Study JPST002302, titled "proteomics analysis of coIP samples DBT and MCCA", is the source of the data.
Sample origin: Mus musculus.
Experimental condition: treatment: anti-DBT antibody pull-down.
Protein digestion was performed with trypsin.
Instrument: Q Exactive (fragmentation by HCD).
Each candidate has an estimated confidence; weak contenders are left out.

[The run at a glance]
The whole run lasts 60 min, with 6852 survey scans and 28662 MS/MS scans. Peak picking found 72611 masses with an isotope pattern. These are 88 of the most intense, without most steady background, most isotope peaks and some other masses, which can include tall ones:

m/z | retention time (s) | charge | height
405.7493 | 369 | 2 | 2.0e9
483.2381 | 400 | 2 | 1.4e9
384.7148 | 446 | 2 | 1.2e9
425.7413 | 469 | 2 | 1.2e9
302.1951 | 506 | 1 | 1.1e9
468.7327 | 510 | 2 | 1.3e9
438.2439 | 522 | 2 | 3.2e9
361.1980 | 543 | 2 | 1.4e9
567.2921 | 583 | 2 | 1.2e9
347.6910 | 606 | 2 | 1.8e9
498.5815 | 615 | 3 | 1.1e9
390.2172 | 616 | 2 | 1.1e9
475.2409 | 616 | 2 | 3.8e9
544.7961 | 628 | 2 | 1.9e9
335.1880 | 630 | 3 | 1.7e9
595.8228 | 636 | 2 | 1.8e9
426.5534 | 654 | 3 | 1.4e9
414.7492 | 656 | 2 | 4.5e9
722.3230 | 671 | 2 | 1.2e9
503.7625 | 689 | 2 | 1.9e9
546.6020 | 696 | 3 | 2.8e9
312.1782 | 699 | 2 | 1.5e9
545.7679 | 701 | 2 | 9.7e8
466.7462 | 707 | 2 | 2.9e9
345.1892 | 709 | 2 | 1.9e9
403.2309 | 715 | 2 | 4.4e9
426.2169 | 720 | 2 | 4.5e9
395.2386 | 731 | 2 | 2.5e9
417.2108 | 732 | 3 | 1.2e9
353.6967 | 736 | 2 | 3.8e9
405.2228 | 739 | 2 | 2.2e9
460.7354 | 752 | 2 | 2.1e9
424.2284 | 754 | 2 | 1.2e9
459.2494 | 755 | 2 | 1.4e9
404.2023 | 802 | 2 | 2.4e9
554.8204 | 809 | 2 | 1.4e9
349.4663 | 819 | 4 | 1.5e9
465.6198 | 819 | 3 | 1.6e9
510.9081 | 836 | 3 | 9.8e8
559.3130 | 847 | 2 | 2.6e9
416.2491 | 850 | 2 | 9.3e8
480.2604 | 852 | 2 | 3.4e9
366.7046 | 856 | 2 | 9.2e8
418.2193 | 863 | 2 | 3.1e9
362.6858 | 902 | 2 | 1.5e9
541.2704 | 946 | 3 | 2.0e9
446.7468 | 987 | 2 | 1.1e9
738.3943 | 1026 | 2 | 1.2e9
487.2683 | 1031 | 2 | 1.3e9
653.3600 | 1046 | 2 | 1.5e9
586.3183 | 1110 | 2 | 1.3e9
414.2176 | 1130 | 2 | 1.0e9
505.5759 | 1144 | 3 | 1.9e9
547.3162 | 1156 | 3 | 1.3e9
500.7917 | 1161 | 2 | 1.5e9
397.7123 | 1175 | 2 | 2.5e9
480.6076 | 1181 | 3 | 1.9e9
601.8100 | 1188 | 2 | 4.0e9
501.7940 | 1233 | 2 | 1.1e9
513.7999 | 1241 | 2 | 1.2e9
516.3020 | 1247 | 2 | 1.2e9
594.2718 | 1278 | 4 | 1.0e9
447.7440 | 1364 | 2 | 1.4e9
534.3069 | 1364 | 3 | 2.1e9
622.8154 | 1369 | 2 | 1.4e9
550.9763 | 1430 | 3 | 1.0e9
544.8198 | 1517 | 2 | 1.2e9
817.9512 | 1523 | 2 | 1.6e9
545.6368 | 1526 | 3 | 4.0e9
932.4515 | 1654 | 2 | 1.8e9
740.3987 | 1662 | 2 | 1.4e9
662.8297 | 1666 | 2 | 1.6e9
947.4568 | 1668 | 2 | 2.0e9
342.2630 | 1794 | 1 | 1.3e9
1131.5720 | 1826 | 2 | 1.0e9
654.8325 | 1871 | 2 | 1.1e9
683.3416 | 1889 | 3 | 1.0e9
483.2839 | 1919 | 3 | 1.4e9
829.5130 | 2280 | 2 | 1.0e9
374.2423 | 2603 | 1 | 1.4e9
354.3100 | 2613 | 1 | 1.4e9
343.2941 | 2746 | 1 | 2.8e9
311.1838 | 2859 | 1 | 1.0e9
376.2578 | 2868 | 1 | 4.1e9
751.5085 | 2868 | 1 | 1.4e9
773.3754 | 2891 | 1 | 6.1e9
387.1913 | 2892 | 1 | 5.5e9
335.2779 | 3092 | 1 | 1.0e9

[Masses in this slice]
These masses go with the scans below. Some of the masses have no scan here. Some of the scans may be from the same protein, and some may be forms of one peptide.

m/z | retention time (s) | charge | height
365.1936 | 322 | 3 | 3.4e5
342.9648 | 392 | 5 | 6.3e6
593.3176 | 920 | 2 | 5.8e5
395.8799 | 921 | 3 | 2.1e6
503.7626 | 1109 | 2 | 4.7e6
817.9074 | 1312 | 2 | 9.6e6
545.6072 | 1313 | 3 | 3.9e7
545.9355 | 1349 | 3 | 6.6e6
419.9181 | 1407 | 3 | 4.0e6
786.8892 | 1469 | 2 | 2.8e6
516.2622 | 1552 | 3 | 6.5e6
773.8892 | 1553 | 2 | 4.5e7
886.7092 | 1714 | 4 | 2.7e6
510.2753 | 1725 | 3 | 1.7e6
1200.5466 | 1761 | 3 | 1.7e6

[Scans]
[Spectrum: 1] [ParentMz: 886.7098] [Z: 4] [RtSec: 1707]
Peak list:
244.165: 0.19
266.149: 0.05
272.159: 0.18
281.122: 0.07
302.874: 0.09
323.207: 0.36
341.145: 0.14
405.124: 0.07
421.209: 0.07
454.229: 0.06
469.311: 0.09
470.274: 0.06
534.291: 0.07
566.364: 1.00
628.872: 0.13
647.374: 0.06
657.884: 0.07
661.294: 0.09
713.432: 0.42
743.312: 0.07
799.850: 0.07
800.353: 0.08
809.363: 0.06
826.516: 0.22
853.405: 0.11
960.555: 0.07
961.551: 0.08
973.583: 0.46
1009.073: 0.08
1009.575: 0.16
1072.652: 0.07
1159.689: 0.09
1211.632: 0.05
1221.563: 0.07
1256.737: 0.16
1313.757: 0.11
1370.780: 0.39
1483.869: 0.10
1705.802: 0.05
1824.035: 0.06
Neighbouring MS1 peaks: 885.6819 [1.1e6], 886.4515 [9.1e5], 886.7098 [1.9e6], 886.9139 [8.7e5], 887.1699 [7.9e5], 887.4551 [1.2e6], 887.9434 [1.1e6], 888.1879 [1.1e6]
Fragment assignments:
| m/z | ion |
|---|---|
| 566.364 | y5 |
| 973.583 | y8 |
| 713.432 | y6 |
| 1370.780 | y13 |
| 323.207 | int PPK |
| 826.516 | y7 |
| 244.165 | y2 |
| 1256.737 | y11 |
| 628.872 | y11²⁺ |
| 1313.757 | y12 |
| 1483.869 | y14 |
| 1159.689 | y10 |
| 469.311 | y4 |
| 800.353 | b14-NH3²⁺ isotope |
| 1072.652 | y9 |
| 799.850 | b14-NH3²⁺ |
| 470.274 | int FPPK |
| 266.149 | int PAP |
Suggested sequence: RVESKYGPPC[Carbamidomethyl]PSC[Carbamidomethyl]PAPEFLGGPSVFLFPPKPK selected as M+1 (90%)
Source protein: IgG4 (IGHG4, A0A4E9FU10)

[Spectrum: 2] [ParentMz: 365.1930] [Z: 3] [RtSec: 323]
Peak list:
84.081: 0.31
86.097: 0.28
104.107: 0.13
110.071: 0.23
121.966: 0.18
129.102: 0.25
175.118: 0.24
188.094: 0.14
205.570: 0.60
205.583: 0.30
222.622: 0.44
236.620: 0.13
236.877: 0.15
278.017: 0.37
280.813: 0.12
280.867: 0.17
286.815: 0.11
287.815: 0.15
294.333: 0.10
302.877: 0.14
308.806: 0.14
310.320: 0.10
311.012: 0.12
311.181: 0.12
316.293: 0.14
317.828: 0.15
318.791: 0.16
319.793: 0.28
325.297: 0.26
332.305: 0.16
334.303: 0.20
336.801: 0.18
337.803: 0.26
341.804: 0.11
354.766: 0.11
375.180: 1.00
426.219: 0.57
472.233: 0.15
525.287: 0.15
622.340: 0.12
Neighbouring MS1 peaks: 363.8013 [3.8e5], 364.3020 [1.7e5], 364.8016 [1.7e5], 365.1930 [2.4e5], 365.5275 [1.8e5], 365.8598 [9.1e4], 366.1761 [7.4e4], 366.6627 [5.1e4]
Fragment assignments:
| m/z | ion |
|---|---|
| 375.180 | b3 |
| 426.219 | y4 |
| 175.118 | y1 |
| 110.071 | Imm-H |
| 525.287 | y5 |
| 472.233 | b4 |
| 188.094 | b3²⁺ |
| 236.620 | b4²⁺ |
| 622.340 | y6 |
| 311.181 | b3-CH4SO |
Suggested sequence: R[Methyl]M[Oxidation]GPPVGGHR (90%)
Source protein: Heterogeneous nuclear ribonucleoprotein L (Hnrnpl, Q8R081)

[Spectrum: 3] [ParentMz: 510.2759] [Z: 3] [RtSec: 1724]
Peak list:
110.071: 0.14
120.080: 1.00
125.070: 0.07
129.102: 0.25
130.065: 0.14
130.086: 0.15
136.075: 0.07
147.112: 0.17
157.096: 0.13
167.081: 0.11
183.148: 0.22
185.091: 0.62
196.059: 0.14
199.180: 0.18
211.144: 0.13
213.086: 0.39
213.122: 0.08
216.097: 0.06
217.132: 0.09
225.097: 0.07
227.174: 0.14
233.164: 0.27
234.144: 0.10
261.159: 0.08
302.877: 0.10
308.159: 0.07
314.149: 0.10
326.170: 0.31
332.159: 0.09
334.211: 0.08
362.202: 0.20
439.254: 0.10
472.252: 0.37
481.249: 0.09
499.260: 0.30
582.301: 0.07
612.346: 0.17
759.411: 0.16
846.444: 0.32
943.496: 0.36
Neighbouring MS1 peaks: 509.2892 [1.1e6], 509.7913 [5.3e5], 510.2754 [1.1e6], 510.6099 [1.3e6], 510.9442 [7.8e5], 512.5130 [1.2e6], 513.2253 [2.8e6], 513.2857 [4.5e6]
Fragment assignments:
| m/z | ion |
|---|---|
| 120.080 | Imm-F |
| 185.091 | a2 |
| 213.086 | b2 |
| 472.252 | y8²⁺ |
| 943.496 | y8 |
| 846.444 | y7 |
| 326.170 | b3 |
| 499.260 | y4 |
| 233.164 | int LF-CO |
| 129.102 | y1-H2O |
| 362.202 | y3 |
| 199.180 | int IL-CO |
| 612.346 | y5 |
| 147.112 | y1 |
| 759.411 | y6 |
| 130.086 | y1-NH3 |
| 110.071 | Imm-H |
| 227.174 | int IL |
| 314.149 | int FPS-H2O |
| 439.254 | b4 |
| 481.249 | y4-H2O |
| 332.159 | int FPS |
| 261.159 | int LF |
| 308.159 | b3-H2O |
| 582.301 | int PSFIH |
| 225.097 | int HS |
| 216.097 | int SQ |
Suggested sequence: [Delta:H(2)C(2)]-DAILFPSFIHSQK (40%) or [Delta:H(2)C(2)]-DALLFPSFIHSQK (40%)
Source protein: Catalase (Cat, P24270)

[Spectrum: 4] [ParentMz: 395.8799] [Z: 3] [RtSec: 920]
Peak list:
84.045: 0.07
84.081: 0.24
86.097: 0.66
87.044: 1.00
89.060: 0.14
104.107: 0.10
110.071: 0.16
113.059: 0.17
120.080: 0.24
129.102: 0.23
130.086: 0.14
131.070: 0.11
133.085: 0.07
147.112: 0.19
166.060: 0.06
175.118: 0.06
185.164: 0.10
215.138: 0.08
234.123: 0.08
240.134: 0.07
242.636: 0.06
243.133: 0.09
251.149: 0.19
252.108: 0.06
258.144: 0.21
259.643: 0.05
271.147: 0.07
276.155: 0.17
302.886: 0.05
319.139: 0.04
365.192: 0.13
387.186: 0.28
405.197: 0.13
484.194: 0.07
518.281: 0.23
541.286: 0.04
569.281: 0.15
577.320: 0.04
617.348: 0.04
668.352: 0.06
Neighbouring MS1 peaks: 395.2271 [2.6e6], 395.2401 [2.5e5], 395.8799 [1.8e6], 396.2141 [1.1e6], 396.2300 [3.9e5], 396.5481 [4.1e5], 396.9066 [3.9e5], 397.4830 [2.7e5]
Fragment assignments:
| m/z | ion |
|---|---|
| 86.097 | Imm-L/I |
| 387.186 | y3-H2O |
| 120.080 | Imm-F |
| 84.081 | Imm-K-NH3 |
| 129.102 | y1-H2O |
| 518.281 | y4 |
| 258.144 | y2-H2O |
| 251.149 | b2 |
| 147.112 | y1 |
| 276.155 | y2 |
| 110.071 | Imm-H |
| 569.281 | b5 |
| 130.086 | y1-NH3 |
| 365.192 | b3 |
| 405.197 | y3 |
| 243.133 | int IQ[Deamidated] |
| 215.138 | int IQ[Deamidated]-CO |
| 84.045 | Imm-E-H2O |
| 668.352 | b6 |
| 252.108 | int HN |
| 259.643 | y4²⁺ |
| 319.139 | int NFG |
| 541.286 | a5 |
| 617.348 | y5 |
Suggested sequence: IHNFGVIQ[Deamidated]EK (99%)
Source protein: Very long-chain specific acyl-CoA dehydrogenase, mitochondrial (Acadvl, P50544)

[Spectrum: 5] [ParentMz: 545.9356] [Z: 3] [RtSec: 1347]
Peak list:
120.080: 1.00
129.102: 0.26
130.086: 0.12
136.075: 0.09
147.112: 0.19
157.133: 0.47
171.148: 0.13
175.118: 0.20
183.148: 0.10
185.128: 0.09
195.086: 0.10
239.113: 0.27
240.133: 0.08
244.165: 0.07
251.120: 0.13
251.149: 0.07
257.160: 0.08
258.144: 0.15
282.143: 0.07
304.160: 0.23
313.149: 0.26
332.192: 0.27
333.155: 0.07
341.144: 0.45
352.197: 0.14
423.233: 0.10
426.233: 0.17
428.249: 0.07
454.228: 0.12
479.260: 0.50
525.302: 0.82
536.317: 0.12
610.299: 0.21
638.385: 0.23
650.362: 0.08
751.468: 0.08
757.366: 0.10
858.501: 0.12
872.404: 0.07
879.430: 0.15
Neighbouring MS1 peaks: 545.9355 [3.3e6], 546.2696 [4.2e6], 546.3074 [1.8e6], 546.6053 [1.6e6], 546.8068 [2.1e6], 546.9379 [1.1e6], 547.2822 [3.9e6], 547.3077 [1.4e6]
Fragment assignments:
| m/z | ion |
|---|---|
| 120.080 | Imm-F |
| 479.260 | y4 |
| 157.133 | a2 |
| 239.113 | int TH |
| 332.192 | y3 |
| 129.102 | y1-H2O |
| 610.299 | y5 |
| 147.112 | y1 |
| 879.430 | b8 |
| 258.144 | y2-NH3 |
| 352.197 | int ITH |
| 536.317 | b5 |
| 130.086 | y1-NH3 |
| 757.366 | y6 |
| 423.233 | b4 |
| 185.128 | b2 |
| 650.362 | b6 |
| 240.133 | y4²⁺ |
| 257.160 | y2-H2O |
| 333.155 | int FGQ |
| 251.149 | int HL |
Suggested sequence: AITHLNNN[Deamidated]FMFGQK (80%) or AITHLNN[Deamidated]NFMFGQK (15%)
Source protein: Heterogeneous nuclear ribonucleoprotein L (Hnrnpl, Q8R081)

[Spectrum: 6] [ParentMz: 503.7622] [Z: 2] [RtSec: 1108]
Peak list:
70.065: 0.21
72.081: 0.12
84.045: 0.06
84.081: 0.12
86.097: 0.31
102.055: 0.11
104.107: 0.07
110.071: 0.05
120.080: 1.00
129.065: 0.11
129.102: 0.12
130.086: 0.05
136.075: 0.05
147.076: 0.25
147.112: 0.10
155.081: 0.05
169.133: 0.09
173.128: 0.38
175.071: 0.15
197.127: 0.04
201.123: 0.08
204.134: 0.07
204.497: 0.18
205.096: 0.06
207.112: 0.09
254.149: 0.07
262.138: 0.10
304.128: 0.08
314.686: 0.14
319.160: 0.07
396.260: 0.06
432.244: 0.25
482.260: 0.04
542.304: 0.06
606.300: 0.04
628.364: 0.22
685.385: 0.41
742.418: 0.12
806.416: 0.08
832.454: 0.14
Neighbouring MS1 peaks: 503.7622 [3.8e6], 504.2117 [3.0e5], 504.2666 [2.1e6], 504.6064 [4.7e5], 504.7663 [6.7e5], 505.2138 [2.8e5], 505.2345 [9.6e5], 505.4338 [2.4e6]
Fragment assignments:
| m/z | ion |
|---|---|
| 120.080 | Imm-F |
| 685.385 | y7 |
| 86.097 | Imm-L/I |
| 147.076 | a2 |
| 432.244 | y4 |
| 628.364 | y6 |
| 70.065 | Imm-P |
| 175.071 | b2 |
| 832.454 | y8 |
| 314.686 | y6²⁺ |
| 72.081 | Imm-V |
| 129.102 | y1-H2O |
| 84.081 | Imm-K-NH3 |
| 262.138 | y2 |
| 147.112 | y1 |
| 169.133 | int PV-CO |
| 304.128 | b3-H2O |
| 254.149 | int GPV |
| 205.096 | int FG |
| 130.086 | y1-NH3 |
| 155.081 | int GP |
| 197.127 | int PV |
| 482.260 | int PVGLD |
Suggested sequence: SSFGPVGLDK (99%)
Source protein: T-complex protein 1 subunit alpha (Tcp1, P11983)

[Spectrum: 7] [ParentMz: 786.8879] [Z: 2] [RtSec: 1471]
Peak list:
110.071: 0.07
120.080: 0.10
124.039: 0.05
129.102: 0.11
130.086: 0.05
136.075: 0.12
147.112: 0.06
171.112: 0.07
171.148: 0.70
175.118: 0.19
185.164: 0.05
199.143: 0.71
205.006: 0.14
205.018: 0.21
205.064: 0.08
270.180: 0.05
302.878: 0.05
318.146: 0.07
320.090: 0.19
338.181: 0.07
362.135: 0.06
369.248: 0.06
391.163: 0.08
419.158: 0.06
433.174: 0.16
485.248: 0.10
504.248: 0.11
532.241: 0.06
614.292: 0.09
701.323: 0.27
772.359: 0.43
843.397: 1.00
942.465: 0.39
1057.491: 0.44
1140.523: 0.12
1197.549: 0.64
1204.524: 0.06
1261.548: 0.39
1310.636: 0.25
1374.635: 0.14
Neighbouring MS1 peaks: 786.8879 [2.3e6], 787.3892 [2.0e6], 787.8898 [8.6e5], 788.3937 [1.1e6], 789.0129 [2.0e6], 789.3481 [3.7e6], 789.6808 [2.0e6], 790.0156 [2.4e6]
Fragment assignments:
| m/z | ion |
|---|---|
| 843.397 | y7 |
| 199.143 | b2 |
| 171.148 | a2 |
| 1197.549 | y11-CH4SO |
| 1057.491 | y9 |
| 772.359 | y6 |
| 1261.548 | y11 |
| 942.465 | y8 |
| 701.323 | y5 |
| 1310.636 | y12-CH4SO |
| 320.090 | int GM[Oxidation]D |
| 175.118 | y1 |
| 433.174 | int IGM[Oxidation]D |
| 1374.635 | y12 |
| 1140.523 | y10-CH4SO |
| 136.075 | Imm-Y |
| 485.248 | y3 |
| 120.080 | Imm-F |
| 614.292 | y4 |
| 205.064 | int GM[Oxidation] |
| 171.112 | int IG |
| 318.146 | int IGM[Oxidation] |
| 338.181 | y2 |
| 419.158 | int GM[Oxidation]DV |
| 362.135 | int M[Oxidation]DV |
| 369.248 | b4 |
| 1204.524 | y10 |
| 270.180 | int VIG |
Suggested sequence: VVIGM[Oxidation]DVAASEFYR (99%)
Source protein: Beta-enolase (Eno3, P21550) (or a close relative)

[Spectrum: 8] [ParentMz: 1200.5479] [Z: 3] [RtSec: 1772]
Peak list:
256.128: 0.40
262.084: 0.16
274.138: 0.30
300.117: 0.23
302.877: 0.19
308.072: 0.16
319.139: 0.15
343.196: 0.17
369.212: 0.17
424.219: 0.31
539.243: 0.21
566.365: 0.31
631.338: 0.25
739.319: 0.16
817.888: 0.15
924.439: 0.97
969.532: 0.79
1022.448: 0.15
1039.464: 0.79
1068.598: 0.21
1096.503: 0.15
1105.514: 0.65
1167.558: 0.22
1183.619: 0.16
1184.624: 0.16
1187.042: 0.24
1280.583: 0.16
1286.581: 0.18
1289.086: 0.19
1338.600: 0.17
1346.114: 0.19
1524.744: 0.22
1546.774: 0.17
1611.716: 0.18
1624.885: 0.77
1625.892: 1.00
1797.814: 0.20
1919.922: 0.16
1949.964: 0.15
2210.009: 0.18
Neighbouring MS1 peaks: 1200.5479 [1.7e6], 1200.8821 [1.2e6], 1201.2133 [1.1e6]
Fragment assignments:
| m/z | ion |
|---|---|
| 924.439 | y8 |
| 1039.464 | y9 |
| 1105.514 | y19²⁺ |
| 256.128 | b3-H2O |
| 424.219 | y3 |
| 274.138 | b3 |
| 1187.042 | y20²⁺ |
| 300.117 | int PSD |
| 1167.558 | y10 |
| 539.243 | y4 |
| 1797.814 | y15 |
| 1346.114 | y23²⁺ |
| 1289.086 | y22²⁺ |
| 2210.009 | y19 |
| 1611.716 | y13 |
| 369.212 | b4-H2O |
| 262.084 | int TC[Carbamidomethyl] |
| 308.072 | int C[Carbamidomethyl]M[Oxidation] |
| 1280.583 | b22²⁺ |
| 739.319 | y6 |
| 1096.503 | y19-H2O²⁺ |
| 1022.448 | b9 |
| 319.139 | int NGF |
Suggested sequence: SVSLTC[Carbamidomethyl]M[Oxidation]INGFYPSDISVEWEKN[Deamidated]GKAEDNYK selected as M+1 (90%)

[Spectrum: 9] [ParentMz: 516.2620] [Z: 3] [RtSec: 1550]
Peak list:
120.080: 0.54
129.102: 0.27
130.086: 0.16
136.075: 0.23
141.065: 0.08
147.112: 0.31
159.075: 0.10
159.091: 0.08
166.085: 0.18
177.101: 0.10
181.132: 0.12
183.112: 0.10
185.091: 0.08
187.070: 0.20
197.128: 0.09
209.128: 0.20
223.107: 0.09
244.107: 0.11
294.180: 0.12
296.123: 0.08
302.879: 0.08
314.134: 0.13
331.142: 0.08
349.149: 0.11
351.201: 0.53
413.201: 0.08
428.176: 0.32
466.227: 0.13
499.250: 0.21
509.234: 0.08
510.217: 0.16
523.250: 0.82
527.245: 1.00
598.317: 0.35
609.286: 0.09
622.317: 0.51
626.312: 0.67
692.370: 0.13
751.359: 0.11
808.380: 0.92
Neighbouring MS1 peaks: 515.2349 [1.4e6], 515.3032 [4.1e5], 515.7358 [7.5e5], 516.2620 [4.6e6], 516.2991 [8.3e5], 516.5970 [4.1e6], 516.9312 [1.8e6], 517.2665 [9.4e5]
Fragment assignments:
| m/z | ion |
|---|---|
| 527.245 | b5 |
| 808.380 | y8 |
| 523.250 | y5 |
| 626.312 | b6 |
| 120.080 | Imm-F |
| 351.201 | y3 |
| 622.317 | y6 |
| 598.317 | a6 |
| 428.176 | int PSEN |
| 147.112 | y1 |
| 129.102 | y1-H2O |
| 499.250 | a5 |
| 187.070 | int GE |
| 130.086 | y1-NH3 |
| 510.217 | b5-NH3 |
| 466.227 | y4 |
| 314.134 | int PSE |
| 294.180 | y2 |
| 751.359 | y7 |
| 159.075 | int GE-CO |
| 197.128 | b2 |
| 609.286 | b6-NH3 |
| 185.091 | int PS |
| 509.234 | b5-H2O |
| 413.201 | b4 |
| 296.123 | int PSE-H2O |
Suggested sequence: VPSENVLGEVGDGFK (99%)
Source protein: Very long-chain specific acyl-CoA dehydrogenase, mitochondrial (Acadvl, P50544)

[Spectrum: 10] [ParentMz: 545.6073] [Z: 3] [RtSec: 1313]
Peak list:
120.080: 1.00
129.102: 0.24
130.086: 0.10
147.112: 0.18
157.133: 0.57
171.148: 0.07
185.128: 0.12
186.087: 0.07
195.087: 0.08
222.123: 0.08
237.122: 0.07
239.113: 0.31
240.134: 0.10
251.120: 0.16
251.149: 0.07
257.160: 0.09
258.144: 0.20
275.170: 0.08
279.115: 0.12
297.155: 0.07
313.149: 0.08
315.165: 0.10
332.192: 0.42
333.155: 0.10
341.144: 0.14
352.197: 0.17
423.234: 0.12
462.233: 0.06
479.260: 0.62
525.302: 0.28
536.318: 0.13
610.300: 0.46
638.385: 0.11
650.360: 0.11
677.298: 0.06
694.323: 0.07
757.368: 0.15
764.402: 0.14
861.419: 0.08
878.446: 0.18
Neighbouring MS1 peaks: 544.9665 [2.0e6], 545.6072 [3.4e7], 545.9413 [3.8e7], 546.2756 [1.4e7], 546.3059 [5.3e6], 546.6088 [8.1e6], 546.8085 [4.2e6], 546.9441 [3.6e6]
Fragment assignments:
| m/z | ion |
|---|---|
| 120.080 | Imm-F |
| 479.260 | y4 |
| 157.133 | a2 |
| 610.300 | y5 |
| 332.192 | y3 |
| 239.113 | int TH |
| 129.102 | y1-H2O |
| 258.144 | y2-NH3 |
| 147.112 | y1 |
| 878.446 | b8 |
| 352.197 | int ITH |
| 251.120 | int FM-CO |
| 757.368 | y6 |
| 764.402 | b7 |
| 536.318 | b5 |
| 423.234 | b4 |
| 279.115 | int FM |
| 185.128 | b2 |
| 650.360 | b6 |
| 130.086 | y1-NH3 |
| 315.165 | y3-NH3 |
| 240.134 | y4²⁺ |
| 333.155 | int FGQ |
| 257.160 | y2-H2O |
| 275.170 | y2 |
| 861.419 | b8-NH3 |
| 251.149 | int HL |
| 186.087 | int GQ |
| 462.233 | y4-NH3 |
Suggested sequence: AITHLNNNFMFGQK (99%)
Source protein: Heterogeneous nuclear ribonucleoprotein L (Hnrnpl, Q8R081)

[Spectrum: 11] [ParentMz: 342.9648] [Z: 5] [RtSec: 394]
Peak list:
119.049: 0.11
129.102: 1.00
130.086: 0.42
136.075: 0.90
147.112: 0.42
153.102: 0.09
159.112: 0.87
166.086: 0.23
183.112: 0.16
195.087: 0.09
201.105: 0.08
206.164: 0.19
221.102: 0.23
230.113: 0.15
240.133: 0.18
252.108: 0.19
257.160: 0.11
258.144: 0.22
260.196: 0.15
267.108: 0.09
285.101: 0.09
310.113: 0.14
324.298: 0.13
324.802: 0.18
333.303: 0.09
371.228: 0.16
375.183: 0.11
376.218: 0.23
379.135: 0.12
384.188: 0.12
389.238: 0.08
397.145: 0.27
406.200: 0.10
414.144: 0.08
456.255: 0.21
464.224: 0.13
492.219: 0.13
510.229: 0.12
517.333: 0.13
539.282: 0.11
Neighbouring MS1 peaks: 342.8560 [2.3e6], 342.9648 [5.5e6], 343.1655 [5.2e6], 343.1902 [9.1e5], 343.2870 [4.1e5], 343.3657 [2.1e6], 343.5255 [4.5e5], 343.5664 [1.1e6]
Fragment assignments:
| m/z | ion |
|---|---|
| 129.102 | y1-H2O |
| 136.075 | Imm-Y |
| 159.112 | a2 |
| 130.086 | y1-NH3 |
| 147.112 | y1 |
| 376.218 | y3 |
| 258.144 | y2-NH3 |
| 464.224 | y7²⁺ |
| 257.160 | y2-H2O |
| 539.282 | y4 |
| 414.144 | int M[Oxidation]HE |
Suggested sequence: SVM[Oxidation]HEALHNHYTQK (80%)

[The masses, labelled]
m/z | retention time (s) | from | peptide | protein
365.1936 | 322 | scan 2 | R[Methyl]M[Oxidation]GPPVGGHR | Hnrnpl
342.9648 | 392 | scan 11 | SVM[Oxidation]HEALHNHYTQK (uncertain) | -
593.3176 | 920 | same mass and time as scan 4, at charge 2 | IHNFGVIQ[Deamidated]EK | Acadvl
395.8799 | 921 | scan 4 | IHNFGVIQ[Deamidated]EK | Acadvl
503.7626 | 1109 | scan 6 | SSFGPVGLDK | Tcp1
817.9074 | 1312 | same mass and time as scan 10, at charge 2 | AITHLNNNFMFGQK | Hnrnpl
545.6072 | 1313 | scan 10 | AITHLNNNFMFGQK | Hnrnpl
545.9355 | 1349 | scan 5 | AITHLNNN[Deamidated]FMFGQK (site uncertain) | Hnrnpl
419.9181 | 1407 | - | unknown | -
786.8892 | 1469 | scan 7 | VVIGM[Oxidation]DVAASEFYR | Eno3 (or a close relative)
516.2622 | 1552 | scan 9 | VPSENVLGEVGDGFK | Acadvl
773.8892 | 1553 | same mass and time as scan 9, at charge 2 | VPSENVLGEVGDGFK | Acadvl
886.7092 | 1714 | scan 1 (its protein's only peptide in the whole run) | RVESKYGPPC[Carbamidomethyl]PSC[Carbamidomethyl]PAPEFLGGPSVFLFPPKPK selected as M+1 | IGHG4 (rests on one peptide)
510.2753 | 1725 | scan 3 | [Delta:H(2)C(2)]-DAILFPSFIHSQK (I or L uncertain) | Cat
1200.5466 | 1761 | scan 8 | SVSLTC[Carbamidomethyl]M[Oxidation]INGFYPSDISVEWEKN[Deamidated]GKAEDNYK selected as M+1 | -

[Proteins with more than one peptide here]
- Scans 2, 5 and 10: 2 peptides of Heterogeneous nuclear ribonucleoprotein L (Hnrnpl, Q8R081). These scans cover residues 341-350 and 432-445 of its 586 residues.
- Scans 4 and 9: 2 peptides of Very long-chain specific acyl-CoA dehydrogenase, mitochondrial (Acadvl, P50544). These scans cover residues 318-332 and 374-383 of its 656 residues.